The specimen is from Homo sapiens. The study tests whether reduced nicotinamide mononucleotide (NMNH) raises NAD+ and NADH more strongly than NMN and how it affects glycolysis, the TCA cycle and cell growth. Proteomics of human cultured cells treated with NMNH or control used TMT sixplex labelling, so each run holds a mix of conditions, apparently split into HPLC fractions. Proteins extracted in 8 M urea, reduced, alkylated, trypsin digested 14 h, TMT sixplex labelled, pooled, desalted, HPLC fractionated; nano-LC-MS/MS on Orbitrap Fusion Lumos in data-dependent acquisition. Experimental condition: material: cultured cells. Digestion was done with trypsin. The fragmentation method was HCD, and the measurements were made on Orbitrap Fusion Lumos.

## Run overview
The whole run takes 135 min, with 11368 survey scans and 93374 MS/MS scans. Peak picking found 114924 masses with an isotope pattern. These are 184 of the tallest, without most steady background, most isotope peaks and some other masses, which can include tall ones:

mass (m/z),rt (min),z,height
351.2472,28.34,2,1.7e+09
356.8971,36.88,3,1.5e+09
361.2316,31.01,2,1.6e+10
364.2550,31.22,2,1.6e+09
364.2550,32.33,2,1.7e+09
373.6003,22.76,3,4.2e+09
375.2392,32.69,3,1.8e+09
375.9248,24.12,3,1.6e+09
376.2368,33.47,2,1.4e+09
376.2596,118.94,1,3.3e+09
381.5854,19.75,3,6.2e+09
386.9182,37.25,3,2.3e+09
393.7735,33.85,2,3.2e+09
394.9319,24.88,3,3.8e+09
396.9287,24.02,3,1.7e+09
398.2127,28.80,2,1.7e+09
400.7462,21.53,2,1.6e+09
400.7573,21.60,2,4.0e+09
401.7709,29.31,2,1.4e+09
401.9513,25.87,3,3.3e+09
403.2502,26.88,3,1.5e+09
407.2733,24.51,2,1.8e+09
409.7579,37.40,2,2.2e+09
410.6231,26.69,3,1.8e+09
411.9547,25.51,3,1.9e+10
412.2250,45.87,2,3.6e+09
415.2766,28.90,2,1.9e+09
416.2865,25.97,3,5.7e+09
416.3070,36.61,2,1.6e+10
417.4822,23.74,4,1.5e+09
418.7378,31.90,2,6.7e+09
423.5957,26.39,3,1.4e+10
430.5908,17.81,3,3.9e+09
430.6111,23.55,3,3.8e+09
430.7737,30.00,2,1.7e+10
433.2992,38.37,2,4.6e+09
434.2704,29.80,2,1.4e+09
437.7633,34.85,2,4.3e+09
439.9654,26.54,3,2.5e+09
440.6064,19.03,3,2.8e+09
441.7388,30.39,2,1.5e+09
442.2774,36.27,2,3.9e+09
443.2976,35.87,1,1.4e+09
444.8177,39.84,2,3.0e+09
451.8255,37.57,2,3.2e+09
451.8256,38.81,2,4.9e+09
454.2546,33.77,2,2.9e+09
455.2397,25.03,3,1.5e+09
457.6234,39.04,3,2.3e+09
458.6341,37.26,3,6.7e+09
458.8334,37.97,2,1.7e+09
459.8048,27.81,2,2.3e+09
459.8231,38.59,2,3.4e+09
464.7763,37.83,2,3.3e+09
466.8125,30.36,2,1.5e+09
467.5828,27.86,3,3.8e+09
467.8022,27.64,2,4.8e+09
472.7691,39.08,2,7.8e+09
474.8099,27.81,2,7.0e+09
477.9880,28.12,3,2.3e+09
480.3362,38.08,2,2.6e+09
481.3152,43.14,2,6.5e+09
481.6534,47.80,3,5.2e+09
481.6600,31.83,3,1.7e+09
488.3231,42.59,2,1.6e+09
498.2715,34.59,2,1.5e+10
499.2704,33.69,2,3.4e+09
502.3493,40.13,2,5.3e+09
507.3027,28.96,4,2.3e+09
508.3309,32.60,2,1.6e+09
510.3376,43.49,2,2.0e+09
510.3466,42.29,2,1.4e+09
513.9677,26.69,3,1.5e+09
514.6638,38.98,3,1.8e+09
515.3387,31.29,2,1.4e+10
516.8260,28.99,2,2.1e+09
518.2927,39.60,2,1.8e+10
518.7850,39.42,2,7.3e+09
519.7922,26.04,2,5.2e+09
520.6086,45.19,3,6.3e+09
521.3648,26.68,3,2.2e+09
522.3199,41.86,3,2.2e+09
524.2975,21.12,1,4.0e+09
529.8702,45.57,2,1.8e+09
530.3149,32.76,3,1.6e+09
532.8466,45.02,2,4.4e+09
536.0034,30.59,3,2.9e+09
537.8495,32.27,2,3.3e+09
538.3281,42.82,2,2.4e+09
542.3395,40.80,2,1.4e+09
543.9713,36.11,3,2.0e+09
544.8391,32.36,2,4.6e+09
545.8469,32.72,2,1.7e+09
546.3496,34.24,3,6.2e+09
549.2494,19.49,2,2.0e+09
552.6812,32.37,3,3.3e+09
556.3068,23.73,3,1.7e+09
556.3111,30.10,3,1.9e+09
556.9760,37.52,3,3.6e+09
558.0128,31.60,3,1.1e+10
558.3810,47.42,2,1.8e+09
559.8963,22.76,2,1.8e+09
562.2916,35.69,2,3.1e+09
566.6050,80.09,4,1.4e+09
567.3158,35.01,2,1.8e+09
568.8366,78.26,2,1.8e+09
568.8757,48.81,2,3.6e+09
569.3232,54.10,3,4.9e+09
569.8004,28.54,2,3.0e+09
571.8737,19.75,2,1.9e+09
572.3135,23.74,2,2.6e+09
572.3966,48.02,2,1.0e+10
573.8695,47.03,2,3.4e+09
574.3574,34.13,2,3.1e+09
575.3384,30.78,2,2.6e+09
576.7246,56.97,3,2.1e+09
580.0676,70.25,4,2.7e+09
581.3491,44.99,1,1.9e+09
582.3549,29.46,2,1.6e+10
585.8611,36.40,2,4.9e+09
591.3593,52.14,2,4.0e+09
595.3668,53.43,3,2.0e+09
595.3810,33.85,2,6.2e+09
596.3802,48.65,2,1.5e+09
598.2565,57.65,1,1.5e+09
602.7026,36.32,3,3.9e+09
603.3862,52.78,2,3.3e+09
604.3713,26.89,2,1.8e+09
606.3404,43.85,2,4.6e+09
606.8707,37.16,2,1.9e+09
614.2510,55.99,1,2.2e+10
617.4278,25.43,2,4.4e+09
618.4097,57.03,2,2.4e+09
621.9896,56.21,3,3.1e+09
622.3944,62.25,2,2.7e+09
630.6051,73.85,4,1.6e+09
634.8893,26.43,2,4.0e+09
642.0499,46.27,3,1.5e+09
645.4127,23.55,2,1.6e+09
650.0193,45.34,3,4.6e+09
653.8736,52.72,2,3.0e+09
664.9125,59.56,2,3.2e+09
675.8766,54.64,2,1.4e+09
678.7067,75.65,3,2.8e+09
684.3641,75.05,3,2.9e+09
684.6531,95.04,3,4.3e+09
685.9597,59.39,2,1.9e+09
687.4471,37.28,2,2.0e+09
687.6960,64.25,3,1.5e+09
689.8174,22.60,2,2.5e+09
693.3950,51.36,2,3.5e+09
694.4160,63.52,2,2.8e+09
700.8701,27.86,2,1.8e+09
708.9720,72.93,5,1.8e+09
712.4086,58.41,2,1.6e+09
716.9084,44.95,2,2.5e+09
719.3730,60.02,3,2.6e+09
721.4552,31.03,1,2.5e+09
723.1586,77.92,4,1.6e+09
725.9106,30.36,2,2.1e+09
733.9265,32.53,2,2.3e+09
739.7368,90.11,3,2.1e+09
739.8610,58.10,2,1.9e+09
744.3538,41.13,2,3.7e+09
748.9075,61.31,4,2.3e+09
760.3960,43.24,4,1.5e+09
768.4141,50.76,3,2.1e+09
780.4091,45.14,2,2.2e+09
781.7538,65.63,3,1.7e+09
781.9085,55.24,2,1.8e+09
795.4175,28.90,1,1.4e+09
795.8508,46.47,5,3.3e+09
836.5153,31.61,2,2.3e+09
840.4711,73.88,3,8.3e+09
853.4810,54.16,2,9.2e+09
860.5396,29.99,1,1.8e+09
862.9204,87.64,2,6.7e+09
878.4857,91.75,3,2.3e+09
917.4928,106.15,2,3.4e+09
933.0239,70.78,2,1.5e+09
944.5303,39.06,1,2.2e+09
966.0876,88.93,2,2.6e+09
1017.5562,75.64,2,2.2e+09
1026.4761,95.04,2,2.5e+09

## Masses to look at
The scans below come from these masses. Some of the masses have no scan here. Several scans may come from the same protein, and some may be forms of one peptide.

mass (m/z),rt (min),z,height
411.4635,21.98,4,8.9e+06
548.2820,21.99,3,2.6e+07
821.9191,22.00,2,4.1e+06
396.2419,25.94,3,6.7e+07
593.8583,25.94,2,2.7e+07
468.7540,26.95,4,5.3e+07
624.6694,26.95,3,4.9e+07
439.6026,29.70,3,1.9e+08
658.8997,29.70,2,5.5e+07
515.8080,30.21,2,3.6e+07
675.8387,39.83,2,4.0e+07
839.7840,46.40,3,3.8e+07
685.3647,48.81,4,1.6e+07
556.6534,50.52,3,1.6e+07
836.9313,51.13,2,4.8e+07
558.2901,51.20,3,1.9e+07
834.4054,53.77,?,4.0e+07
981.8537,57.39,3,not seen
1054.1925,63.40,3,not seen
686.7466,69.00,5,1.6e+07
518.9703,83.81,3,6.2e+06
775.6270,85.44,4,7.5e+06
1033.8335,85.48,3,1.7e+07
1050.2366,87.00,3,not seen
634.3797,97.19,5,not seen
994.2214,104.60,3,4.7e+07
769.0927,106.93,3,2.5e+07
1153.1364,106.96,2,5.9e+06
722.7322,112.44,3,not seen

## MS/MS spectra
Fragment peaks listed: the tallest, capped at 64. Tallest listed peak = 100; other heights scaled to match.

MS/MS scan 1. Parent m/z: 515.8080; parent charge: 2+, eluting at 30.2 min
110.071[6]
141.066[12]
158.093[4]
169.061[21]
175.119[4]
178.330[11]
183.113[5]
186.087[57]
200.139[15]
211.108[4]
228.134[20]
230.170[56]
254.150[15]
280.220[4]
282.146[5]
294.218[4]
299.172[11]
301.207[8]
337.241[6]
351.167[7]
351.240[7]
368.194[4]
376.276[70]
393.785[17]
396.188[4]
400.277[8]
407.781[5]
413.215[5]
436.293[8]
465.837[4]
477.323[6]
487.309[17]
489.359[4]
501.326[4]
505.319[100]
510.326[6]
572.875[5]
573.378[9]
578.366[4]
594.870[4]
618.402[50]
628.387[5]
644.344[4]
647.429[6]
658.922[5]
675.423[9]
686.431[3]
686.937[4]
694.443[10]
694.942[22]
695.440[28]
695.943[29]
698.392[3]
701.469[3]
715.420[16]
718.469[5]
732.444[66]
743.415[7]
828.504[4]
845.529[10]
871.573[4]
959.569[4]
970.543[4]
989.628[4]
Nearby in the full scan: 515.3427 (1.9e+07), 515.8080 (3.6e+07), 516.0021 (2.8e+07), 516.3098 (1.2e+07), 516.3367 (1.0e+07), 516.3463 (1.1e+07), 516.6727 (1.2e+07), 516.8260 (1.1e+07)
Peaks accounted for:
* 376.276 = y1 +K[TMT6plex]
* 505.319 = y2 +E
* 618.402 = y3 +I
* 732.444 = y4 +N
* 845.529 = y5 +I
* 959.569 = y6 +N
* 186.087 = b2 +AN
* 299.172 = b3 +I
* 413.215 = b4 +N
* 487.309 = y2-H2O
* 715.420 = y4-NH3
* 828.504 = y5-NH3
* 169.061 = b2-NH3
* 282.146 = b3-NH3
* 396.188 = b4-NH3
* 158.093 = a2
* 200.139 = NI-CO internal
* 228.134 = NI internal
* 230.170 = whole tag
Best match: ANINIEK[TMT6plex] (confidence 0.99)
Protein: Ras-related protein Rab-10 (RAB10, P61026)

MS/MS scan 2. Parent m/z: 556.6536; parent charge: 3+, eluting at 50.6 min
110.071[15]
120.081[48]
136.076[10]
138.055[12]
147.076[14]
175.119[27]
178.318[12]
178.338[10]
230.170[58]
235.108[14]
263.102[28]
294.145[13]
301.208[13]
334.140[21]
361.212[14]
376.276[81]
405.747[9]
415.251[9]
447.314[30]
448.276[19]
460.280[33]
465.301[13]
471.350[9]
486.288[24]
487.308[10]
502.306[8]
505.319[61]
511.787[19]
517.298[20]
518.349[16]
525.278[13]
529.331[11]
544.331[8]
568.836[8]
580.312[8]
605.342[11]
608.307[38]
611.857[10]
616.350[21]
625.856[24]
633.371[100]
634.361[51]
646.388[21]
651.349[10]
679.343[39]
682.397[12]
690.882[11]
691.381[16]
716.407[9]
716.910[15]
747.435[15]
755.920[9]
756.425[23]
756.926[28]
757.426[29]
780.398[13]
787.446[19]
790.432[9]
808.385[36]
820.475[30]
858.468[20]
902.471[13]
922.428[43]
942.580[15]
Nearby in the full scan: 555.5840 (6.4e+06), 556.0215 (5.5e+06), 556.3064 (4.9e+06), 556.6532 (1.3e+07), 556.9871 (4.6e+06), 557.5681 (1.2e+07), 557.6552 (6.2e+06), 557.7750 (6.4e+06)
Peaks accounted for:
* 175.119 = y1 +R
* 646.388 = y6
* 858.468 = y8 +PD
* 361.212 = b1 +[TMT6plex]-M
* 460.280 = b2 +V
* 405.747 = b5 2+ +PPR
* 511.787 = b7 2+ +PD
* 690.882 = b11 2+
* 529.331 = a3
* 230.170 = whole tag
* 691.381 = b11 2+ isotope
Best match: [TMT6plex]-MVPPRPDSLTGLR (confidence 0.90)
Protein: Plakophilin-4 (PKP4, Q99569)

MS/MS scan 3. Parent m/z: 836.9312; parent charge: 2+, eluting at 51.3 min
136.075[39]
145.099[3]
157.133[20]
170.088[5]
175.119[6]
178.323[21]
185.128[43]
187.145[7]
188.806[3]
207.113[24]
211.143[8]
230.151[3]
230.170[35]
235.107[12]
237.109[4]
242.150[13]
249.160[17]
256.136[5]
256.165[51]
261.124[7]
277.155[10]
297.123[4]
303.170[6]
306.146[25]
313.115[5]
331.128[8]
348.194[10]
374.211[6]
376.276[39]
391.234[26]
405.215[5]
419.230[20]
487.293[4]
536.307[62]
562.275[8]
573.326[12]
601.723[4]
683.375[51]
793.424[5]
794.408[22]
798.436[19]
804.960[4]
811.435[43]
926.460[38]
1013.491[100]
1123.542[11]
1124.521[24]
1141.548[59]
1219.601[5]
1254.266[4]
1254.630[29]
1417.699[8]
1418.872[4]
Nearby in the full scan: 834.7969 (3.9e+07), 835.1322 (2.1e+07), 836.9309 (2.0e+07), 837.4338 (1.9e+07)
Peaks accounted for:
* 376.276 = y1 +K[TMT6plex]
* 536.307 = y2 +C[Carbamidomethyl]
* 683.375 = y3 +F
* 811.435 = y4 +Q
* 926.460 = y5 +D
* 1013.491 = y6 +S
* 1141.548 = y7 +Q
* 1254.630 = y8 +L
* 1417.699 = y9 +Y
* 185.128 = b2 +IA
* 256.165 = b3 +A
* 419.230 = b4 +Y
* 793.424 = y4-H2O
* 794.408 = y4-NH3
* 1123.542 = y7-H2O
* 1124.521 = y7-NH3
* 562.275 = y7-H2O 2+
* 157.133 = a2
* 391.234 = a4
* 207.113 = AY-CO internal
* 235.107 = AY internal
* 242.150 = LQ internal
* 249.160 = YL-CO internal
* 277.155 = YL internal
* 306.146 = AAY internal
* 348.194 = AYL internal
* 405.215 = YLQ internal
* 136.075 = imm. Y
* 230.170 = whole tag
Best match: IAAYLQSDQFC[Carbamidomethyl]K[TMT6plex] (confidence 0.99)
Protein: Glutathione S-transferase Mu 3 (GSTM3, P21266)

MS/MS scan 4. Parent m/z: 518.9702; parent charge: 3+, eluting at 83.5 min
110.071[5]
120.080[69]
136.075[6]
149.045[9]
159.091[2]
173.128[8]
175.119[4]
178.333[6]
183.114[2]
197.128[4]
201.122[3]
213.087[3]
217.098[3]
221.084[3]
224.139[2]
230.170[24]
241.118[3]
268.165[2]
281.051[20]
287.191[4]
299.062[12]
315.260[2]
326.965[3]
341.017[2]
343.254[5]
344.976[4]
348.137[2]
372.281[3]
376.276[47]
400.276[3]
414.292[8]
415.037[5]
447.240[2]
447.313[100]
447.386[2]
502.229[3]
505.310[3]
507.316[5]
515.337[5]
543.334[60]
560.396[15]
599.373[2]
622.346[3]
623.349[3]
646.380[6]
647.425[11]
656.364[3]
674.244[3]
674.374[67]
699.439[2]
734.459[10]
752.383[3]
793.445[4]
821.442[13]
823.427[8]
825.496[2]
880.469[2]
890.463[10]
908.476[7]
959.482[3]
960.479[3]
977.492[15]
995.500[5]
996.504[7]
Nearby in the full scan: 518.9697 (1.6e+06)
Peaks accounted for:
* 376.276 = y1 +K[TMT6plex]
* 447.313 = y2 +A
* 560.396 = y3 +L
* 647.425 = y4 +S
* 734.459 = y5 +S
* 343.254 = b1 +[TMT6plex]-L
* 414.292 = b2 +A
* 543.334 = b3 +E
* 674.374 = b4 +M
* 821.442 = b5 +F
* 908.476 = b6 +S
* 995.500 = b7 +S
* 656.364 = b4-H2O
* 890.463 = b6-H2O
* 977.492 = b7-H2O
* 315.260 = a1
* 515.337 = a3
* 646.380 = a4
* 793.445 = a5
* 173.128 = SL-CO internal
* 183.114 = SL-H2O internal
* 201.122 = SL internal
* 120.080 = imm. F
* 230.170 = whole tag
Best match: [TMT6plex]-LAEMFSSLAK[TMT6plex] (confidence 0.99)
Protein: BTB/POZ domain-containing protein KCTD14 (KCTD14, Q9BQ13)

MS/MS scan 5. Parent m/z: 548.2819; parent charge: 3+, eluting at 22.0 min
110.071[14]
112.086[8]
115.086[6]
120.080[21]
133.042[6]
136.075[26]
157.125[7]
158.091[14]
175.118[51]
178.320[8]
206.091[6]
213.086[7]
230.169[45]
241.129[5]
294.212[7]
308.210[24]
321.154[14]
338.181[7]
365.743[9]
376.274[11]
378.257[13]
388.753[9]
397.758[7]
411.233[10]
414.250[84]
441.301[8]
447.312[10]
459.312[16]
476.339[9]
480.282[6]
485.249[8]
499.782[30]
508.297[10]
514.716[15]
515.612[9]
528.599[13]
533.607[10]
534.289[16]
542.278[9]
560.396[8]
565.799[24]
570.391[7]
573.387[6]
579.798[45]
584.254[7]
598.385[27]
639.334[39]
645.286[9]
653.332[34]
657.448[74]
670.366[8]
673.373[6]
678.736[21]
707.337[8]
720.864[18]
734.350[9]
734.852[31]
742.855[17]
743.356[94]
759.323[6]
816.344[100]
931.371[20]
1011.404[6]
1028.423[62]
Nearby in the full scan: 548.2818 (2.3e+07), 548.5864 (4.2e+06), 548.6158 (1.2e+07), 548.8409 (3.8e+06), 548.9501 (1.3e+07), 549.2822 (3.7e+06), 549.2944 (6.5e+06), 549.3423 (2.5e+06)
Peaks accounted for:
* 175.118 = y1 +R
* 338.181 = y2 +Y
* 485.249 = y3 +F
* 645.286 = y4 +C[Carbamidomethyl]
* 759.323 = y5 +N
* 816.344 = y6 +G
* 931.371 = y7 +D
* 1028.423 = y8 +P
* 514.716 = y8 2+
* 459.312 = b2 +[TMT6plex]-KT
* 308.210 = b3 2+ +R
* 414.250 = b5 2+ +PD
* 499.782 = b7 2+ +GN
* 579.798 = b8 2+ +C[Carbamidomethyl]
* 653.332 = b9 2+ +F
* 158.091 = y1-NH3
* 321.154 = y2-NH3
* 1011.404 = y8-NH3
* 584.254 = y9-NH3 2+
* 441.301 = b2-H2O
* 598.385 = b3-NH3
* 542.278 = parent-H2O 3+
* 213.086 = PD internal
* 112.086 = imm. R-NH3
* 120.080 = imm. F
* 133.042 = imm. C(cam)
* 136.075 = imm. Y
* 230.169 = whole tag
Best match: [TMT6plex]-KTRPDGNC[Carbamidomethyl]FYR (confidence 0.99)
Protein: Ubiquitin thioesterase OTUB1 (OTUB1, Q96FW1)

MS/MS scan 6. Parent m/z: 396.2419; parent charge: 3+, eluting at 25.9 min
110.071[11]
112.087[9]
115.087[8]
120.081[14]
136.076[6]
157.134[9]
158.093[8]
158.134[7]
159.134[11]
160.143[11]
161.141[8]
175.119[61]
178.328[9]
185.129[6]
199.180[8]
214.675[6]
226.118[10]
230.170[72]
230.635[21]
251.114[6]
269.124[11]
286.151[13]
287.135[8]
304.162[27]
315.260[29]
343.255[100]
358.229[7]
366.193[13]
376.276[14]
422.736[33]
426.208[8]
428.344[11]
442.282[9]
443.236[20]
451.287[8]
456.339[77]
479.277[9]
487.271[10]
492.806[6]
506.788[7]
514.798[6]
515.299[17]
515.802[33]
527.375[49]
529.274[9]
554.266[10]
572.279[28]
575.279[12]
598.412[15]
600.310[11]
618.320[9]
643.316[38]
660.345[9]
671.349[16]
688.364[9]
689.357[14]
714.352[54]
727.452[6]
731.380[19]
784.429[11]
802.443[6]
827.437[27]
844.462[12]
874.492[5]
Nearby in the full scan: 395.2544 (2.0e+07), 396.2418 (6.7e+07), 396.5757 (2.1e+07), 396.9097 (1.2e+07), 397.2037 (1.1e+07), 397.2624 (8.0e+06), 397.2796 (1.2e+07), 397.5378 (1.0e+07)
Peaks accounted for:
* 175.119 = y1 +R
* 304.162 = y2 +E
* 230.635 = y3 2+ +R
* 660.345 = y5 +AE
* 731.380 = y6 +A
* 366.193 = y6 2+
* 844.462 = y7 +I
* 422.736 = y7 2+
* 343.255 = b1 +[TMT6plex]-L
* 456.339 = b2 +I
* 527.375 = b3 +A
* 598.412 = b4 +A
* 727.452 = b5 +E
* 442.282 = b6 2+ +R
* 158.093 = y1-NH3
* 286.151 = y2-H2O
* 287.135 = y2-NH3
* 443.236 = y3-NH3
* 572.279 = y4-NH3
* 643.316 = y5-NH3
* 714.352 = y6-NH3
* 827.437 = y7-NH3
* 315.260 = a1
* 428.344 = a2
* 157.134 = IA-CO internal
* 185.129 = IA internal
* 112.087 = imm. R-NH3
* 230.170 = whole tag
Best match: [TMT6plex]-LIAAERER (confidence 0.99)
Protein: E3 ubiquitin-protein ligase CHIP (STUB1, Q9UNE7)

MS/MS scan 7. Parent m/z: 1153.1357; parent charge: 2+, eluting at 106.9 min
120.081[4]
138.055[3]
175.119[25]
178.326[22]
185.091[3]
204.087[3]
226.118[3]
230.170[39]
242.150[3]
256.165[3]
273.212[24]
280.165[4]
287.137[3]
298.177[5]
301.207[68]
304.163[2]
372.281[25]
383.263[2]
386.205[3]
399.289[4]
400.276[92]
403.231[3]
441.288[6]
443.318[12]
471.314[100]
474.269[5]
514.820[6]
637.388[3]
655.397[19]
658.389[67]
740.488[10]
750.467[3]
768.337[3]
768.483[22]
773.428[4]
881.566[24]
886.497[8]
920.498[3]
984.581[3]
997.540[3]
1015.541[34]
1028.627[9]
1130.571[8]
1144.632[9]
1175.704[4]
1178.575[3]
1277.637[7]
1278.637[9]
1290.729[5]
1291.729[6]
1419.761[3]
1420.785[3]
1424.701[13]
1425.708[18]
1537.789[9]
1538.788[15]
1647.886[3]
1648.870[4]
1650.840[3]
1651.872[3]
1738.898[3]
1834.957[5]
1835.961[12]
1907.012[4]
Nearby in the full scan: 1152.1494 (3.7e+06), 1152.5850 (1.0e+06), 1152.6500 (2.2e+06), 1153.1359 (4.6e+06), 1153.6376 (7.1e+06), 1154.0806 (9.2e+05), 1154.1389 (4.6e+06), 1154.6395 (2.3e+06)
Peaks accounted for:
* 175.119 = y1 +R
* 304.163 = y2 +E
* 403.231 = y3 +V
* 474.269 = y4 +A
* 658.389 = y6 +AL
* 886.497 = y8 +LD
* 1015.541 = y9 +E
* 1130.571 = y10 +D
* 1277.637 = y11 +F
* 1424.701 = y12 +F
* 1537.789 = y13 +I
* 1834.957 = y16 +PSI
* 301.207 = b1 +[TMT6plex]-A
* 400.276 = b2 +V
* 471.314 = b3 +A
* 655.397 = b5 +PS
* 768.483 = b6 +I
* 881.566 = b7 +I
* 1028.627 = b8 +F
* 1175.704 = b9 +F
* 1290.729 = b10 +D
* 1419.761 = b11 +E
* 1647.886 = b13 +LD
* 287.137 = y2-NH3
* 386.205 = y3-NH3
* 997.540 = y9-H2O
* 637.388 = b5-H2O
* 750.467 = b6-H2O
* 273.212 = a1
* 372.281 = a2
* 443.318 = a3
* 740.488 = a6
* 1144.632 = parent-NH3 2+
* 185.091 = PS internal
* 256.165 = ALA internal
* 280.165 = PSI-H2O internal
* 298.177 = PSI internal
* 120.081 = imm. F
* 230.170 = whole tag
* 1278.637 = y11 isotope
* 1291.729 = b10 isotope
* 1425.708 = y12 isotope
* 1538.788 = y13 isotope
Best match: [TMT6plex]-AVAPSIIFFDELDALAVER (confidence 0.99)
Protein: ATPase family gene 2 protein homolog A (AFG2A, Q8NB90)

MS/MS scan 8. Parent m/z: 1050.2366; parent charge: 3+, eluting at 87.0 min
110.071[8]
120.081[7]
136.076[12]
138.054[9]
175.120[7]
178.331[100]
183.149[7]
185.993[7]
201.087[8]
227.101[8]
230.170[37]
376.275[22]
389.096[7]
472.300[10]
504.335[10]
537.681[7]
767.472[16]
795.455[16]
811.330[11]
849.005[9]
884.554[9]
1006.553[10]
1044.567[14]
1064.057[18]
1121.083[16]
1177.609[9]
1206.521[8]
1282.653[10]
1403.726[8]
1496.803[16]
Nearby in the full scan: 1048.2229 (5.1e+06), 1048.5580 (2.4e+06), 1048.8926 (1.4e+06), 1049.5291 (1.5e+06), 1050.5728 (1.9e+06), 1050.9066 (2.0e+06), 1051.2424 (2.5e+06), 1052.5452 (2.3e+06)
Peaks accounted for:
* 376.275 = y1 +K[TMT6plex]
* 504.335 = y2 +Q
* 795.455 = y4 +YQ
* 1282.653 = y17 2+
* 1403.726 = y19 2+ +EL
* 472.300 = b2 +[TMT6plex]-LE
* 884.554 = b6
* 767.472 = b9 2+ +YK[TMT6plex]E
* 849.005 = b10 2+ +Y
* 1006.553 = b13 2+ +AED
* 1064.057 = b14 2+ +D
* 1121.083 = b15 2+ +N
* 1177.609 = b16 2+ +I
* 1044.567 = parent-NH3 3+
* 201.087 = AE internal
* 136.076 = imm. Y
* 230.170 = whole tag
Best match: [TMT6plex]-LELSVLYK[TMT6plex]EYAEDDNIYQQK[TMT6plex] (confidence 0.99)
Protein: Ubiquitin thioesterase OTUB1 (OTUB1, Q96FW1)

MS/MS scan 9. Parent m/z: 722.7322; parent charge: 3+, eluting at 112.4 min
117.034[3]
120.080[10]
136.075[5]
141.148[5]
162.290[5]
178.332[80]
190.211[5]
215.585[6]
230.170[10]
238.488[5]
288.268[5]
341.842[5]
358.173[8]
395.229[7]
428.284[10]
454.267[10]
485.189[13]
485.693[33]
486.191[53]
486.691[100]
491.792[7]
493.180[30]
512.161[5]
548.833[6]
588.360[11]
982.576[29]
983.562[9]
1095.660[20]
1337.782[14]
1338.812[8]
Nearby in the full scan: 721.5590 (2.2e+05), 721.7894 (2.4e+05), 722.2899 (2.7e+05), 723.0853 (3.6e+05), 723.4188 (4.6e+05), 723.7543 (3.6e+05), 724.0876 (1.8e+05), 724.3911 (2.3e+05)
Peaks accounted for: no ion series assigned
Best match: no peptide assigned

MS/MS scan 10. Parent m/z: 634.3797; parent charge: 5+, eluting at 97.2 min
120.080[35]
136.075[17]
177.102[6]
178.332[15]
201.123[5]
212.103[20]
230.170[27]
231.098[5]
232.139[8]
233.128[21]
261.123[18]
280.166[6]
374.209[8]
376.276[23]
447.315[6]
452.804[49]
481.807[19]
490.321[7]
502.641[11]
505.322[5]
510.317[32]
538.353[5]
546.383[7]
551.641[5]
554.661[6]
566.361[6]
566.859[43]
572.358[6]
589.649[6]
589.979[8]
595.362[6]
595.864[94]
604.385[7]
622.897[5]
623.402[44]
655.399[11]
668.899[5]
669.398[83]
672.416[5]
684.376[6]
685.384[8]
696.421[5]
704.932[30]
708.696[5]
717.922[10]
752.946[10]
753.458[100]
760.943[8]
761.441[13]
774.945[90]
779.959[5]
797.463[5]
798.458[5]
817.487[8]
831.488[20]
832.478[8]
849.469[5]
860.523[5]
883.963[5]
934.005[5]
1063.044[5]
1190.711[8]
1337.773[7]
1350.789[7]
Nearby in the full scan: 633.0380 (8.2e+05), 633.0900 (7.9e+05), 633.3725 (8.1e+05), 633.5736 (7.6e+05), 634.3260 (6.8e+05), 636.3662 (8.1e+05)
Peaks accounted for:
* 376.276 = y1 +K[TMT6plex]
* 490.321 = y2 +N
* 452.804 = y4 2+ +GK[TMT6plex]
* 510.317 = y5 2+ +D
* 566.859 = y6 2+ +L
* 623.402 = y7 2+ +L
* 704.932 = y8 2+ +Y
* 753.458 = y9 2+ +P
* 502.641 = y9 3+
* 481.807 = b4 2+
* 538.353 = b5 2+ +L
* 1190.711 = b6 +D
* 595.864 = b6 2+
* 669.398 = b7 2+ +F
* 717.922 = b8 2+ +P
* 774.945 = b9 2+ +N
* 831.488 = b10 2+ +L
* 696.421 = y8-NH3 2+
* 212.103 = PN internal
* 233.128 = PY-CO internal
* 261.123 = PY internal
* 374.209 = LPY internal
* 120.080 = imm. F
* 136.075 = imm. Y
* 230.170 = whole tag
Best match: [TMT6plex]-FK[TMT6plex]LDLDFPNLPYLLDGK[TMT6plex]NK[TMT6plex] with an M+1 precursor (confidence 0.99)
Protein: Glutathione S-transferase Mu 3 (GSTM3, P21266)

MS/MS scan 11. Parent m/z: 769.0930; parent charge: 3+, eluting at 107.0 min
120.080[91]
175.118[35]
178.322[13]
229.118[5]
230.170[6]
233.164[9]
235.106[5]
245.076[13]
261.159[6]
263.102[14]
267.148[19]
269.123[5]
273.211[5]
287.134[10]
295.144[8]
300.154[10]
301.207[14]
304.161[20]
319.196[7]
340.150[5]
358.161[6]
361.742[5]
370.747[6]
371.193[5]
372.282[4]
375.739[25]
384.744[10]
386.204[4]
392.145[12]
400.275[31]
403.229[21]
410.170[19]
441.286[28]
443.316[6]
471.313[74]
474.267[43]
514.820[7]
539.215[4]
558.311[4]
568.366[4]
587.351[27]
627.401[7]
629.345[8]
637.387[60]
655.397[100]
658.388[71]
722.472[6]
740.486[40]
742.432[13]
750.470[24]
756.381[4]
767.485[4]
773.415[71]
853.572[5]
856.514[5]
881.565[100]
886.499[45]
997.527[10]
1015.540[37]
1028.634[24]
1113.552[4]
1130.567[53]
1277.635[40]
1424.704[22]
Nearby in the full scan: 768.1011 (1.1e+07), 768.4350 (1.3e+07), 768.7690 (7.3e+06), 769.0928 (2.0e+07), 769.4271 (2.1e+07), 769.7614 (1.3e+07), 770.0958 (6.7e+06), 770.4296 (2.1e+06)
Same neutral mass as scan 7, at another charge and at about the same time. Recurring here: that scan's y3, y4, y6, y8, y9, y10, y11 and y12.
Peaks accounted for:
* 175.118 = y1 +R
* 304.161 = y2 +E
* 403.229 = y3 +V
* 474.267 = y4 +A
* 587.351 = y5 +L
* 658.388 = y6 +A
* 773.415 = y7 +D
* 886.499 = y8 +L
* 1015.540 = y9 +E
* 1130.567 = y10 +D
* 1277.635 = y11 +F
* 1424.704 = y12 +F
* 301.207 = b1 +[TMT6plex]-A
* 400.275 = b2 +V
* 471.313 = b3 +A
* 568.366 = b4 +P
* 655.397 = b5 +S
* 881.565 = b7 +II
* 1028.634 = b8 +F
* 287.134 = y2-NH3
* 386.204 = y3-NH3
* 756.381 = y7-NH3
* 997.527 = y9-H2O
* 637.387 = b5-H2O
* 750.470 = b6-H2O
* 273.211 = a1
* 372.282 = a2
* 443.316 = a3
* 627.401 = a5
* 853.572 = a7
* 229.118 = LD internal
* 233.164 = IF-CO internal
* 235.106 = FD-CO internal
* 245.076 = DE internal
* 261.159 = IF internal
* 263.102 = FD internal
* 267.148 = FF-CO internal
* 295.144 = FF internal
* 300.154 = LDA internal
* 340.150 = DEL-H2O internal
* 358.161 = DEL internal
* 371.193 = DALA internal
* 392.145 = FDE internal
* 410.170 = FFD internal
* 539.215 = FFDE internal
* 120.080 = imm. F
* 230.170 = whole tag
Best match: [TMT6plex]-AVAPSIIFFDELDALAVER (confidence 0.99)
Protein: ATPase family gene 2 protein homolog A (AFG2A, Q8NB90)

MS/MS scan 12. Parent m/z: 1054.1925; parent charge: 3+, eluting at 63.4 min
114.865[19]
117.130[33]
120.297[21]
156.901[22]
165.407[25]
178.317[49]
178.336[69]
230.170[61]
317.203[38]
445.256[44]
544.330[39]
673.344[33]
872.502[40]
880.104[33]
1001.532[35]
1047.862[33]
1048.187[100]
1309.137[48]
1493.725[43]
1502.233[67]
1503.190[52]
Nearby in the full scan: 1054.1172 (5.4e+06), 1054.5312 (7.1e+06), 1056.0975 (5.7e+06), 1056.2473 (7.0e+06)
Peaks accounted for:
* 673.344 = y12 2+
* 317.203 = b1 +[TMT6plex]-S
* 445.256 = b2 +Q
* 544.330 = b3 +V
* 872.502 = b6 +QSL
* 1001.532 = b7 +E
* 1047.862 = parent-H2O 3+
* 1048.187 = parent-NH3 3+
* 230.170 = whole tag
Best match: [TMT6plex]-SQVQSLEQEVAQEEGTSQALREEAQR with an M+1 precursor (confidence 0.40); [TMT6plex]-SQVQSLEQEVAQ[Deamidated]EEGTSQALREEAQR (confidence 0.10); [TMT6plex]-SQVQSLEQ[Deamidated]EVAQEEGTSQALREEAQR (confidence 0.05)
Either deamidation, or the instrument picked a heavier isotope.
Protein: Centrosomal protein of 85 kDa (CEP85, Q6P2H3), if the peptide is right

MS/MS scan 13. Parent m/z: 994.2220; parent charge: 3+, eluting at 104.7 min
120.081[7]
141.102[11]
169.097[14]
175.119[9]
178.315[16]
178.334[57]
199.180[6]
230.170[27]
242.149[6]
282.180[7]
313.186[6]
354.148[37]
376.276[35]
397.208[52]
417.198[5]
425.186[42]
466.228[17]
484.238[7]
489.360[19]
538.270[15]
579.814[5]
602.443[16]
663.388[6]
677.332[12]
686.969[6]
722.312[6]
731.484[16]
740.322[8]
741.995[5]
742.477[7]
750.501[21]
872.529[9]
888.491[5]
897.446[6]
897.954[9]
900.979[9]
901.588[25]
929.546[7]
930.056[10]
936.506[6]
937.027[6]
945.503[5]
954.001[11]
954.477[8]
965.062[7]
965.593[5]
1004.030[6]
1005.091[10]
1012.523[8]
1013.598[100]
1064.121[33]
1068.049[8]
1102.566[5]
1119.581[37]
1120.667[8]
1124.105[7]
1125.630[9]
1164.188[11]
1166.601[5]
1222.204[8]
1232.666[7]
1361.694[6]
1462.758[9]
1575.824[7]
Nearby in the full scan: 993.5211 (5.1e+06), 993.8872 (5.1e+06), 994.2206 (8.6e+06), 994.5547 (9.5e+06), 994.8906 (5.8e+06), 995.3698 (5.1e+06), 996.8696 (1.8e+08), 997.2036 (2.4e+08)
Peaks accounted for: no ion series assigned
Best match: unidentified

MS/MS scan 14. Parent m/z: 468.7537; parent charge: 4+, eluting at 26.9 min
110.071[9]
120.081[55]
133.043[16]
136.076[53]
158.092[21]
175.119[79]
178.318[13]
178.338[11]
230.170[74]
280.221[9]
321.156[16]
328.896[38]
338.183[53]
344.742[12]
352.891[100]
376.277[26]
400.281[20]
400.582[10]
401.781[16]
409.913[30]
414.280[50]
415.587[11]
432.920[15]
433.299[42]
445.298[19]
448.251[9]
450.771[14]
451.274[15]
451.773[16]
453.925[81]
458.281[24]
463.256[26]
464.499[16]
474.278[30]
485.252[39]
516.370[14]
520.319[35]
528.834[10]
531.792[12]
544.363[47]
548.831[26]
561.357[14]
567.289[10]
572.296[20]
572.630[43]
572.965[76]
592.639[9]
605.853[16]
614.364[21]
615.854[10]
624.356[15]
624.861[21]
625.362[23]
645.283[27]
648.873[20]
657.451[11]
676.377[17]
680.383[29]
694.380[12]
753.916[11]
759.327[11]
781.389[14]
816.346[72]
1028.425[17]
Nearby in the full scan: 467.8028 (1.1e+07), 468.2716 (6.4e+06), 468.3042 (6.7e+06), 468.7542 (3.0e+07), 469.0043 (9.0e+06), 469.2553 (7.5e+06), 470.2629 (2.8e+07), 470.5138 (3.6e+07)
Compared with scan 5, the neutral mass is about 229.16 Da heavier. Recurring here: scan 5's y1, y2, y3, y4, y5, y6 and y8. Shifted by that mass, divided by the ion's charge: scan 5's b5 2+ to 528.834, b7 2+ to 614.364, b8 2+ to 694.380.
Peaks accounted for:
* 175.119 = y1 +R
* 338.183 = y2 +Y
* 485.252 = y3 +F
* 645.283 = y4 +C[Carbamidomethyl]
* 759.327 = y5 +N
* 816.346 = y6 +G
* 1028.425 = y8 +PD
* 344.742 = b2 2+ +[TMT6plex]-K[TMT6plex]T
* 528.834 = b5 2+ +RPD
* 352.891 = b5 3+
* 614.364 = b7 2+ +GN
* 409.913 = b7 3+
* 694.380 = b8 2+ +C[Carbamidomethyl]
* 463.256 = b8 3+
* 158.092 = y1-NH3
* 321.156 = y2-NH3
* 414.280 = b3-NH3 2+
* 520.319 = b5-NH3 2+
* 548.831 = b6-NH3 2+
* 605.853 = b7-NH3 2+
* 464.499 = parent-NH3 4+
* 120.081 = imm. F
* 133.043 = imm. C(cam)
* 136.076 = imm. Y
* 230.170 = whole tag
Best match: [TMT6plex]-K[TMT6plex]TRPDGNC[Carbamidomethyl]FYR (confidence 0.99)
Protein: Ubiquitin thioesterase OTUB1 (OTUB1, Q96FW1)

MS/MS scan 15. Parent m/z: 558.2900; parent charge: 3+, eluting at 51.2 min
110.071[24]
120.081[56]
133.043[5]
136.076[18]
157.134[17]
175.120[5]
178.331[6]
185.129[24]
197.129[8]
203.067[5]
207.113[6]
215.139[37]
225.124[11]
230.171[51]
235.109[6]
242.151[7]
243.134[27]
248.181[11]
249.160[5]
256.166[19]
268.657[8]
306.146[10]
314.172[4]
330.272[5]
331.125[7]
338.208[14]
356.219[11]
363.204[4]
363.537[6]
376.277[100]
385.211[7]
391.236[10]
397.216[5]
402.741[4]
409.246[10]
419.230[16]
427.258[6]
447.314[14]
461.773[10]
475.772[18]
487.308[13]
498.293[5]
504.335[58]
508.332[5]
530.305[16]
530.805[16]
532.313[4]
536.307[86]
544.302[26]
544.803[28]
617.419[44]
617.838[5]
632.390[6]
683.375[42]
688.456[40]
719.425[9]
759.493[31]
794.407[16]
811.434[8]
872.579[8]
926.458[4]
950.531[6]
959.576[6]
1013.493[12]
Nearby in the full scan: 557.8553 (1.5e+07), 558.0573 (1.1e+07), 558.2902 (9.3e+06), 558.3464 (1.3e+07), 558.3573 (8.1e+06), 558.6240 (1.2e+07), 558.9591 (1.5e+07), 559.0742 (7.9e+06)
Same neutral mass as scan 3, at another charge and at about the same time. The peaks in common include scan 3's b3, b4, y1, y2, y3, y4, y5 and y6.
Peaks accounted for:
* 376.277 = y1 +K[TMT6plex]
* 536.307 = y2 +C[Carbamidomethyl]
* 268.657 = y2 2+
* 683.375 = y3 +F
* 811.434 = y4 +Q
* 926.458 = y5 +D
* 1013.493 = y6 +S
* 185.129 = b2 +IA
* 256.166 = b3 +A
* 419.230 = b4 +Y
* 532.313 = b5 +L
* 794.407 = y4-NH3
* 157.134 = a2
* 391.236 = a4
* 306.146 = AAY internal
* 331.125 = QSD internal
* 120.081 = imm. F
* 133.043 = imm. C(cam)
* 136.076 = imm. Y
* 230.171 = whole tag
Best match: IAAYLQSDQFC[Carbamidomethyl]K[TMT6plex] (confidence 0.99)
Protein: Glutathione S-transferase Mu 3 (GSTM3, P21266)

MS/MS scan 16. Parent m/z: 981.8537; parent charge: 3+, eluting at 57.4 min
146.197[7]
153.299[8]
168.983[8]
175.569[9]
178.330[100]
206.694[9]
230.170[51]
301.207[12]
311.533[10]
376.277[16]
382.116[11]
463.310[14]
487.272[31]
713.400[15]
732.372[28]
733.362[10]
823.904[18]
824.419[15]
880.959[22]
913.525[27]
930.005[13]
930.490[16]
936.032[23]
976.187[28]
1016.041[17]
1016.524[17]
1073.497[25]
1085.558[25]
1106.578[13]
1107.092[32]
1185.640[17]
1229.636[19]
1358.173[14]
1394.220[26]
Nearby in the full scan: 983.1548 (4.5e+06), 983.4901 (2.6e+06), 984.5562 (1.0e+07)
Peaks accounted for:
* 376.277 = y1 +K[TMT6plex]
* 463.310 = y2 +S
* 713.400 = y4 +SY
* 913.525 = y6 +TV
* 1085.558 = y8 +GD
* 936.032 = y13 2+
* 1106.578 = y16 2+ +PED
* 1185.640 = y18 2+ +SA
* 301.207 = b1 +[TMT6plex]-A
* 487.272 = b3 +AD
* 732.372 = b6 +SSA
* 1073.497 = b9 +PED
* 823.904 = b12 2+ +SEK[TMT6plex]
* 930.005 = b14 2+ +LV
* 1107.092 = b18-H2O 2+
* 976.187 = parent-NH3 3+
* 230.170 = whole tag
Best match: [TMT6plex]-AADSSAPEDSEK[TMT6plex]LVGDTVSYSK[TMT6plex] (confidence 0.99)
Protein: Sodium-dependent phosphate transporter 2 (SLC20A2, Q08357)

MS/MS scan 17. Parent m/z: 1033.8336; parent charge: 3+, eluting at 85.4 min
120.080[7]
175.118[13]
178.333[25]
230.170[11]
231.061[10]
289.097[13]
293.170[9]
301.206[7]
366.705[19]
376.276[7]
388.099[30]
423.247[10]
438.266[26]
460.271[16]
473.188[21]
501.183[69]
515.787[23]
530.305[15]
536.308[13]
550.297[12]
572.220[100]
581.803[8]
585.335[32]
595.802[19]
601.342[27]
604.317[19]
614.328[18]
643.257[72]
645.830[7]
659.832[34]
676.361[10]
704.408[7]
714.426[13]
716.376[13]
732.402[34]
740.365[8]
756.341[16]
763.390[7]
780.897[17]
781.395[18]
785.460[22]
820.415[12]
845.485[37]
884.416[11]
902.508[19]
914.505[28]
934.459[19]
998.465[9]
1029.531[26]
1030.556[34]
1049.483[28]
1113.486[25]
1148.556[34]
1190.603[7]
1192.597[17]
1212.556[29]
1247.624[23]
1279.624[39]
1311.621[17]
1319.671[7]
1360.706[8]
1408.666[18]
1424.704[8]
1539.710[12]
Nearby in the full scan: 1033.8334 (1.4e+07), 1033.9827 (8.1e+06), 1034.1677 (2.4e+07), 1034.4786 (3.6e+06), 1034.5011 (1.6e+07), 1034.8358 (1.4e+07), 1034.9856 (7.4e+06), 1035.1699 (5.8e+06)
Peaks accounted for:
* 175.118 = y1 +R
* 530.305 = y4 +NLQ
* 601.342 = y5 +A
* 714.426 = y6 +I
* 785.460 = y7 +A
* 914.505 = y8 +E
* 1029.531 = y9 +D
* 1192.597 = y10 +Y
* 1279.624 = y11 +S
* 1408.666 = y12 +E
* 1539.710 = y13 +M
* 301.206 = b1 +[TMT6plex]-A
* 438.266 = b2 +H
* 585.335 = b3 +F
* 293.170 = b3 2+
* 732.402 = b4 +F
* 366.705 = b4 2+
* 845.485 = b5 +L
* 423.247 = b5 2+
* 902.508 = b6 +G
* 515.787 = b7 2+ +Q
* 1190.603 = b8 +C[Carbamidomethyl]
* 595.802 = b8 2+
* 659.832 = b9 2+ +Q
* 716.376 = b10 2+ +L
* 780.897 = b11 2+ +E
* 704.408 = a4
* 289.097 = QC[Carbamidomethyl] internal
* 120.080 = imm. F
* 230.170 = whole tag
* 781.395 = b11 2+ isotope
Best match: [TMT6plex]-AHFFLGQC[Carbamidomethyl]QLEMESYDEAIANLQR (confidence 0.99)
Protein: E3 ubiquitin-protein ligase CHIP (STUB1, Q9UNE7)

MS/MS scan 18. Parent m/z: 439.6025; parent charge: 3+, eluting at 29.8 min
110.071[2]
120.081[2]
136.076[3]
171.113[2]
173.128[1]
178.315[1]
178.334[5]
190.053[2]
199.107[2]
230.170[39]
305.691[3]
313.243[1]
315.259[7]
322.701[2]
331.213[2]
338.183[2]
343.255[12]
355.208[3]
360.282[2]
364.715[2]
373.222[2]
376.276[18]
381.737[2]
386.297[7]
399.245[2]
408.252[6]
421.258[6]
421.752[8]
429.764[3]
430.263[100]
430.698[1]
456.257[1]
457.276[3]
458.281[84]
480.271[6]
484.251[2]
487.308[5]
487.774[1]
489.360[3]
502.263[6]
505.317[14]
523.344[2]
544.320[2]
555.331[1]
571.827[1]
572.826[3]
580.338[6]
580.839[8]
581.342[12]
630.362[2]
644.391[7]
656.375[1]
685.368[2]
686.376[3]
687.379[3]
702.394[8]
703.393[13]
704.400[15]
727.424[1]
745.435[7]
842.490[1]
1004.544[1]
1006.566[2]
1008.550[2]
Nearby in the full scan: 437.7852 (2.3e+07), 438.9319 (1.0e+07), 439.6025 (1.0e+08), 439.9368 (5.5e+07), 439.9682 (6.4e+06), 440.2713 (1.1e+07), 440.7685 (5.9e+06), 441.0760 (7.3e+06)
Peaks accounted for:
* 376.276 = y1 +K[TMT6plex]
* 505.317 = y2 +E
* 331.213 = y3 2+ +R
* 381.737 = y4 2+ +T
* 430.263 = y5 2+ +P
* 487.774 = y6 2+ +D
* 343.255 = b1 +[TMT6plex]-I
* 458.281 = b2 +D
* 555.331 = b3 +P
* 656.375 = b4 +T
* 487.308 = y2-H2O
* 644.391 = y3-NH3
* 322.701 = y3-NH3 2+
* 745.435 = y4-NH3
* 373.222 = y4-NH3 2+
* 842.490 = y5-NH3
* 421.258 = y5-H2O 2+
* 421.752 = y5-NH3 2+
* 315.259 = a1
* 171.113 = PT-CO internal
* 199.107 = PT internal
* 355.208 = PTR internal
* 484.251 = PTRE internal
* 230.170 = whole tag
Best match: [TMT6plex]-IDPTREK[TMT6plex] (confidence 0.99)
Protein: Cytochrome c oxidase assembly factor 3 homolog, mitochondrial (COA3, Q9Y2R0)

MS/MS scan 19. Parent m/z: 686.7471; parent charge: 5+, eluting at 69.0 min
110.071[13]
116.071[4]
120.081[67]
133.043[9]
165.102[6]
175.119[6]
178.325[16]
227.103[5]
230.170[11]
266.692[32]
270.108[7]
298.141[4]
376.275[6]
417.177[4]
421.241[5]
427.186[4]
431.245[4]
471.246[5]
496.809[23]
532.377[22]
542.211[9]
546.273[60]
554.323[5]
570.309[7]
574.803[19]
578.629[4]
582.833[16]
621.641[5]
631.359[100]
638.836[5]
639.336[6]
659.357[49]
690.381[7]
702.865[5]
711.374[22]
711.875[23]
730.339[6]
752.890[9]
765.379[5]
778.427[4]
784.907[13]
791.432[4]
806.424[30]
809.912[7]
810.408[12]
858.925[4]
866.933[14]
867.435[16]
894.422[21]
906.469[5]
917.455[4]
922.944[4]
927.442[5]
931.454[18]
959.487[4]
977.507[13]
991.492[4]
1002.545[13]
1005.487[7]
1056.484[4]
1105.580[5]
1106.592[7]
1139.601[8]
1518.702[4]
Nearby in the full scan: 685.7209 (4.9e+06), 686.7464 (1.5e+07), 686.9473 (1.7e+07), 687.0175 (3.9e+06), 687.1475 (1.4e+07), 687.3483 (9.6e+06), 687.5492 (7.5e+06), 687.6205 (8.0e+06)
Peaks accounted for:
* 175.119 = y1 +R
* 532.377 = y2 +K[TMT6plex]
* 266.692 = y2 2+
* 496.809 = y6 2+
* 554.323 = y7 2+ +D
* 582.833 = y8 2+ +G
* 631.359 = y9 2+ +P
* 421.241 = y9 3+
* 711.374 = y10 2+ +C[Carbamidomethyl]
* 784.907 = y11 2+ +F
* 431.245 = b2 +[TMT6plex]-SN
* 546.273 = b3 +D
* 659.357 = b4 +L
* 806.424 = b5 +F
* 1002.545 = b7 +PV
* 1139.601 = b8 +H
* 570.309 = b8 2+
* 638.836 = b9 2+ +H
* 752.890 = b11 2+ +LD
* 809.912 = b12 2+ +N
* 866.933 = b13 2+ +N
* 931.454 = b14 2+ +E
* 702.865 = y10-NH3 2+
* 922.944 = b14-NH3 2+
* 778.427 = a5
* 270.108 = PGD internal
* 417.177 = PGDF internal
* 471.246 = PVHH internal
* 110.071 = imm. H
* 120.081 = imm. F
* 133.043 = imm. C(cam)
* 230.170 = whole tag
* 639.336 = b9 2+ isotope
* 711.875 = y10 2+ isotope
* 810.408 = b12 2+ isotope
* 867.435 = b13 2+ isotope
Best match: [TMT6plex]-SNDLFPVHHLDNNEFC[Carbamidomethyl]PGDFVVDK[TMT6plex]R (confidence 0.99)
Protein: (E3-independent) E2 ubiquitin-conjugating enzyme (UBE2O, Q9C0C9)

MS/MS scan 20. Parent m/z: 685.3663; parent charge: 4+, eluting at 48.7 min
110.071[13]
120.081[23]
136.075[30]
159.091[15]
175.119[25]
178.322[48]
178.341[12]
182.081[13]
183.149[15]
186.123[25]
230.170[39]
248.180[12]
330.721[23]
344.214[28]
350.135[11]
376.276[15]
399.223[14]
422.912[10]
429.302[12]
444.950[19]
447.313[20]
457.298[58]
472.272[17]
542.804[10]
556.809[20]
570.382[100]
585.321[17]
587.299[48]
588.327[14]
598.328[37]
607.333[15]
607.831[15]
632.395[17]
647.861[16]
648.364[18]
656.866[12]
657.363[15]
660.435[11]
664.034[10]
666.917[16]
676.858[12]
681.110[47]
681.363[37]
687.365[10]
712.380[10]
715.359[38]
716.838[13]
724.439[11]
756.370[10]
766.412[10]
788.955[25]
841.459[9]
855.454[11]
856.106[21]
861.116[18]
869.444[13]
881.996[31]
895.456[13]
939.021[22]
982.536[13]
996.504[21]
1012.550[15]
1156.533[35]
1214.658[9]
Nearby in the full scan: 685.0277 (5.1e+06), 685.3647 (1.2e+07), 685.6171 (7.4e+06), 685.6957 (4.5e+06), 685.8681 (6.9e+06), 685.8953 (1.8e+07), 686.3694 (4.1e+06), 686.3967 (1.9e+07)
Peaks accounted for:
* 175.119 = y1 +R
* 660.435 = y3 +K[TMT6plex]Q
* 330.721 = y3 2+
* 666.917 = y7 2+
* 444.950 = y7 3+
* 724.439 = y8 2+ +D
* 788.955 = y9 2+ +E
* 881.996 = y10 2+ +W
* 588.327 = y10 3+
* 939.021 = y11 2+ +N
* 1012.550 = y12 2+ +F
* 344.214 = b2 +[TMT6plex]-GG
* 472.272 = b3 +Q
* 587.299 = b4 +D
* 715.359 = b5 +Q
* 855.454 = b16 3+
* 687.365 = a5
* 681.110 = parent-NH3 4+
* 120.081 = imm. F
* 159.091 = imm. W
* 230.170 = whole tag
* 681.363 = parent-NH3 4+ isotope
Best match: [TMT6plex]-GGQDQFNWEDVK[TMT6plex]TDK[TMT6plex]QR (confidence 0.99)
Protein: Multiple myeloma tumor-associated protein 2 (MMTAG2, Q9BU76)

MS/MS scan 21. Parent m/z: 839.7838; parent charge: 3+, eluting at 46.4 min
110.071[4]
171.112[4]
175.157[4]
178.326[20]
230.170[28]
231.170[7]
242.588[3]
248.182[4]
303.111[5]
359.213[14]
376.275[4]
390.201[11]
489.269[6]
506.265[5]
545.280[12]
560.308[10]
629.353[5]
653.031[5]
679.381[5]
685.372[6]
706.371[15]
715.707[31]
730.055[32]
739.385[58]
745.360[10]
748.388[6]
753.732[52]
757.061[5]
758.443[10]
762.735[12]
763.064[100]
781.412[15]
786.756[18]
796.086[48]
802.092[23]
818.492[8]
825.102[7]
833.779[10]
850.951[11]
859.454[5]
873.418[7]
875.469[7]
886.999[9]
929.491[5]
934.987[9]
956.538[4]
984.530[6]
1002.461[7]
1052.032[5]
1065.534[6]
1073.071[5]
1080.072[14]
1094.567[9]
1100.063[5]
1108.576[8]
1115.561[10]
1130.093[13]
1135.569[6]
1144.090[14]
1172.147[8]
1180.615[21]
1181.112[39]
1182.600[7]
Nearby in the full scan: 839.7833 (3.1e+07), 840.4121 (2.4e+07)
Peaks accounted for:
* 231.170 = y2 +VL
* 956.538 = y9
* 758.443 = y12 2+ +TTK[TMT6plex]
* 886.999 = y15 2+ +GAE
* 1080.072 = y19 2+
* 359.213 = b1 +[TMT6plex]-E
* 545.280 = b3 +GE
* 745.360 = b5 +AE
* 873.418 = b7 +GA
* 1002.461 = b8 +E
* 781.412 = b11 2+ +TTK[TMT6plex]
* 859.454 = b12 2+ +R
* 1073.071 = b16 2+
* 1108.576 = b17 2+ +A
* 1144.090 = b18 2+ +A
* 850.951 = b12-NH3 2+
* 934.987 = b14-NH3 2+
* 984.530 = b15-NH3 2+
* 1100.063 = b17-NH3 2+
* 1135.569 = b18-NH3 2+
* 833.779 = parent-H2O 3+
* 303.111 = C[Carbamidomethyl]AA internal
* 230.170 = whole tag
Best match: [TMT6plex]-EGEAEGAETTK[TMT6plex]RPAVC[Carbamidomethyl]AAVL (confidence 0.99)
Protein: Serine/threonine-protein kinase Chk2 (CHEK2, O96017)

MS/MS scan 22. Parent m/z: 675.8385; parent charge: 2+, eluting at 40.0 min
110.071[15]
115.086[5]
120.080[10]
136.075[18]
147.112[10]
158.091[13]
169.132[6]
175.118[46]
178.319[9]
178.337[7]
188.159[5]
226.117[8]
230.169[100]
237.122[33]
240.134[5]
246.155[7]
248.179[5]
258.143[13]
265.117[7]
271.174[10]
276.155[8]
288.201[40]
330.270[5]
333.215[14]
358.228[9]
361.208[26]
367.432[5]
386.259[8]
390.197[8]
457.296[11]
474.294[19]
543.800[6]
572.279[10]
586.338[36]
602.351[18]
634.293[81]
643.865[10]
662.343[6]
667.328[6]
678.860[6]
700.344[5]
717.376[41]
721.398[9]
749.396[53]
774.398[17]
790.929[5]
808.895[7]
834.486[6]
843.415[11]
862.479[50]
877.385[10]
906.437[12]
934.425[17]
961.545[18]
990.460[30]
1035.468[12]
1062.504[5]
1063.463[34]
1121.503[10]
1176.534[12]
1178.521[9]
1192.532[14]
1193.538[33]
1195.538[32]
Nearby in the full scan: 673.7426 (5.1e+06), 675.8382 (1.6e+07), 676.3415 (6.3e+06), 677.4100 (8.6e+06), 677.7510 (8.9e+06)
Peaks accounted for:
* 175.118 = y1 +R
* 288.201 = y2 +L
* 634.293 = y5 +GC[Carbamidomethyl]E
* 877.385 = y7 +QD
* 990.460 = y8 +L
* 361.208 = b1 +[TMT6plex]-M
* 474.294 = b2 +L
* 602.351 = b3 +Q
* 717.376 = b4 +D
* 774.398 = b5 +G
* 934.425 = b6 +C[Carbamidomethyl]
* 1063.463 = b7 +E
* 158.091 = y1-NH3
* 271.174 = y2-NH3
* 700.344 = b4-NH3
* 333.215 = a1
* 906.437 = a6
* 1035.468 = a7
* 667.328 = parent-NH3 2+
* 230.169 = whole tag
Best match: [TMT6plex]-MLQDGC[Carbamidomethyl]ELR (confidence 0.99)
Protein: 3'-5' exoribonuclease 1 (ERI1, Q8IV48)

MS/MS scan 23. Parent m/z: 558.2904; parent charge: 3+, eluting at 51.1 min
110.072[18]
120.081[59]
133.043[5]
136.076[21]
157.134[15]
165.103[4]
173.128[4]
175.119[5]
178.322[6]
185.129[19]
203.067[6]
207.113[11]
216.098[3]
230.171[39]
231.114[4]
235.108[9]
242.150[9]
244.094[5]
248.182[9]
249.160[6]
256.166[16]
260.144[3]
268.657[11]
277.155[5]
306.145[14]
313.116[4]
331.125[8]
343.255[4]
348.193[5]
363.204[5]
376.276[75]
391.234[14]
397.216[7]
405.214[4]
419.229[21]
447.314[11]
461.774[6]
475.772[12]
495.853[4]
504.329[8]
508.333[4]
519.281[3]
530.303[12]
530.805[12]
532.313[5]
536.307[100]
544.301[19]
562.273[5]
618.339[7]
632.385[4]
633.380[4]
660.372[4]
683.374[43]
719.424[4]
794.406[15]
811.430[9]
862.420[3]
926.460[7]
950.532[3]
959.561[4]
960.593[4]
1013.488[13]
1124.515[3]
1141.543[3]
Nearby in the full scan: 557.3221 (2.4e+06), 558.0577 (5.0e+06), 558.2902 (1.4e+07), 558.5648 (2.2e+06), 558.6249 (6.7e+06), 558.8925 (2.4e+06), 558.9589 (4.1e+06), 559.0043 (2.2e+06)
The same precursor as scan 15 and at about the same time. Recurring here: scan 15's b5, y1, y2, y2 2+, y3, y4, y5 and y6.
Peaks accounted for:
* 376.276 = y1 +K[TMT6plex]
* 536.307 = y2 +C[Carbamidomethyl]
* 268.657 = y2 2+
* 683.374 = y3 +F
* 811.430 = y4 +Q
* 926.460 = y5 +D
* 1013.488 = y6 +S
* 1141.543 = y7 +Q
* 185.129 = b2 +IA
* 256.166 = b3 +A
* 419.229 = b4 +Y
* 532.313 = b5 +L
* 660.372 = b6 +Q
* 519.281 = y2-NH3
* 260.144 = y2-NH3 2+
* 794.406 = y4-NH3
* 1124.515 = y7-NH3
* 562.273 = y7-H2O 2+
* 157.134 = a2
* 391.234 = a4
* 203.067 = SD internal
* 207.113 = AY-CO internal
* 216.098 = QS internal
* 235.108 = AY internal
* 242.150 = LQ internal
* 244.094 = DQ internal
* 249.160 = YL-CO internal
* 277.155 = YL internal
* 306.145 = AAY internal
* 313.116 = QSD-H2O internal
* 331.125 = QSD internal
* 348.193 = AYL internal
* 405.214 = YLQ internal
* 120.081 = imm. F
* 133.043 = imm. C(cam)
* 136.076 = imm. Y
* 230.171 = whole tag
Best match: IAAYLQSDQFC[Carbamidomethyl]K[TMT6plex] (confidence 0.99)
Protein: Glutathione S-transferase Mu 3 (GSTM3, P21266)

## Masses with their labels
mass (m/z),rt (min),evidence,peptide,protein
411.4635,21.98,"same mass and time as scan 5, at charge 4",[TMT6plex]-KTRPDGNC[Carbamidomethyl]FYR,OTUB1
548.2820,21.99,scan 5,[TMT6plex]-KTRPDGNC[Carbamidomethyl]FYR,OTUB1
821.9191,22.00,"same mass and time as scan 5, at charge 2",[TMT6plex]-KTRPDGNC[Carbamidomethyl]FYR,OTUB1
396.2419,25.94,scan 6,[TMT6plex]-LIAAERER,STUB1
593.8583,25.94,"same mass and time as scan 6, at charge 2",[TMT6plex]-LIAAERER,STUB1
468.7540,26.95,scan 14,[TMT6plex]-K[TMT6plex]TRPDGNC[Carbamidomethyl]FYR,OTUB1
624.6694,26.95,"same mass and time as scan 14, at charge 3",[TMT6plex]-K[TMT6plex]TRPDGNC[Carbamidomethyl]FYR,OTUB1
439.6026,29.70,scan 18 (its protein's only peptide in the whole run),[TMT6plex]-IDPTREK[TMT6plex],COA3 (rests on one peptide)
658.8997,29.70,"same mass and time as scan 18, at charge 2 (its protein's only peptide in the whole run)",[TMT6plex]-IDPTREK[TMT6plex],COA3 (rests on one peptide)
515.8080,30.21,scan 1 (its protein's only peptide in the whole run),ANINIEK[TMT6plex],RAB10 (rests on one peptide)
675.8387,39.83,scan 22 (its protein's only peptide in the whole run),[TMT6plex]-MLQDGC[Carbamidomethyl]ELR,ERI1 (rests on one peptide)
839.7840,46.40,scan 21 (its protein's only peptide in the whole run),[TMT6plex]-EGEAEGAETTK[TMT6plex]RPAVC[Carbamidomethyl]AAVL,CHEK2 (rests on one peptide)
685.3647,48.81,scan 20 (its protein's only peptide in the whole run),[TMT6plex]-GGQDQFNWEDVK[TMT6plex]TDK[TMT6plex]QR,MMTAG2 (rests on one peptide)
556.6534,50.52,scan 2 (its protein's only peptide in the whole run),[TMT6plex]-MVPPRPDSLTGLR,PKP4 (rests on one peptide)
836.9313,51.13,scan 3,IAAYLQSDQFC[Carbamidomethyl]K[TMT6plex],GSTM3
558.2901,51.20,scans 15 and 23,IAAYLQSDQFC[Carbamidomethyl]K[TMT6plex],GSTM3
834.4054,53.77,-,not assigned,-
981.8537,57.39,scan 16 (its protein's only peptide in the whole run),[TMT6plex]-AADSSAPEDSEK[TMT6plex]LVGDTVSYSK[TMT6plex],SLC20A2 (rests on one peptide)
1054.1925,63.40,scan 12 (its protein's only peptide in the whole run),[TMT6plex]-SQVQSLEQEVAQEEGTSQALREEAQR with an M+1 precursor (only a guess),"CEP85, if the peptide is right (rests on one peptide)"
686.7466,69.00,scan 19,[TMT6plex]-SNDLFPVHHLDNNEFC[Carbamidomethyl]PGDFVVDK[TMT6plex]R,UBE2O
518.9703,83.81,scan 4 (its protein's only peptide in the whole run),[TMT6plex]-LAEMFSSLAK[TMT6plex],KCTD14 (rests on one peptide)
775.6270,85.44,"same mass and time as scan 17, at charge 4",[TMT6plex]-AHFFLGQC[Carbamidomethyl]QLEMESYDEAIANLQR,STUB1
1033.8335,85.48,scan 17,[TMT6plex]-AHFFLGQC[Carbamidomethyl]QLEMESYDEAIANLQR,STUB1
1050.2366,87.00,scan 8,[TMT6plex]-LELSVLYK[TMT6plex]EYAEDDNIYQQK[TMT6plex],OTUB1
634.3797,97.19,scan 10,[TMT6plex]-FK[TMT6plex]LDLDFPNLPYLLDGK[TMT6plex]NK[TMT6plex] with an M+1 precursor,GSTM3
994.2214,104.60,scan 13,not assigned,-
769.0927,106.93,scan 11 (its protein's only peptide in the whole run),[TMT6plex]-AVAPSIIFFDELDALAVER,AFG2A (rests on one peptide)
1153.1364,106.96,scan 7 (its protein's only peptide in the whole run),[TMT6plex]-AVAPSIIFFDELDALAVER,AFG2A (rests on one peptide)
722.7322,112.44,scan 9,not assigned,-

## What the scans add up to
- Scans 3, 10, 15 and 23: 2 peptides of Glutathione S-transferase Mu 3 (GSTM3, P21266). These scans cover residues 55-73 and 198-209 of its 225 residues.
- Scans 5, 8 and 14: 2 peptides of Ubiquitin thioesterase OTUB1 (OTUB1, Q96FW1). These scans cover residues 52-71 and 84-94 of its 271 residues.
- Scans 6 and 17: 2 peptides of E3 ubiquitin-protein ligase CHIP (STUB1, Q9UNE7). These scans cover residues 96-119 and 168-175 of its 303 residues.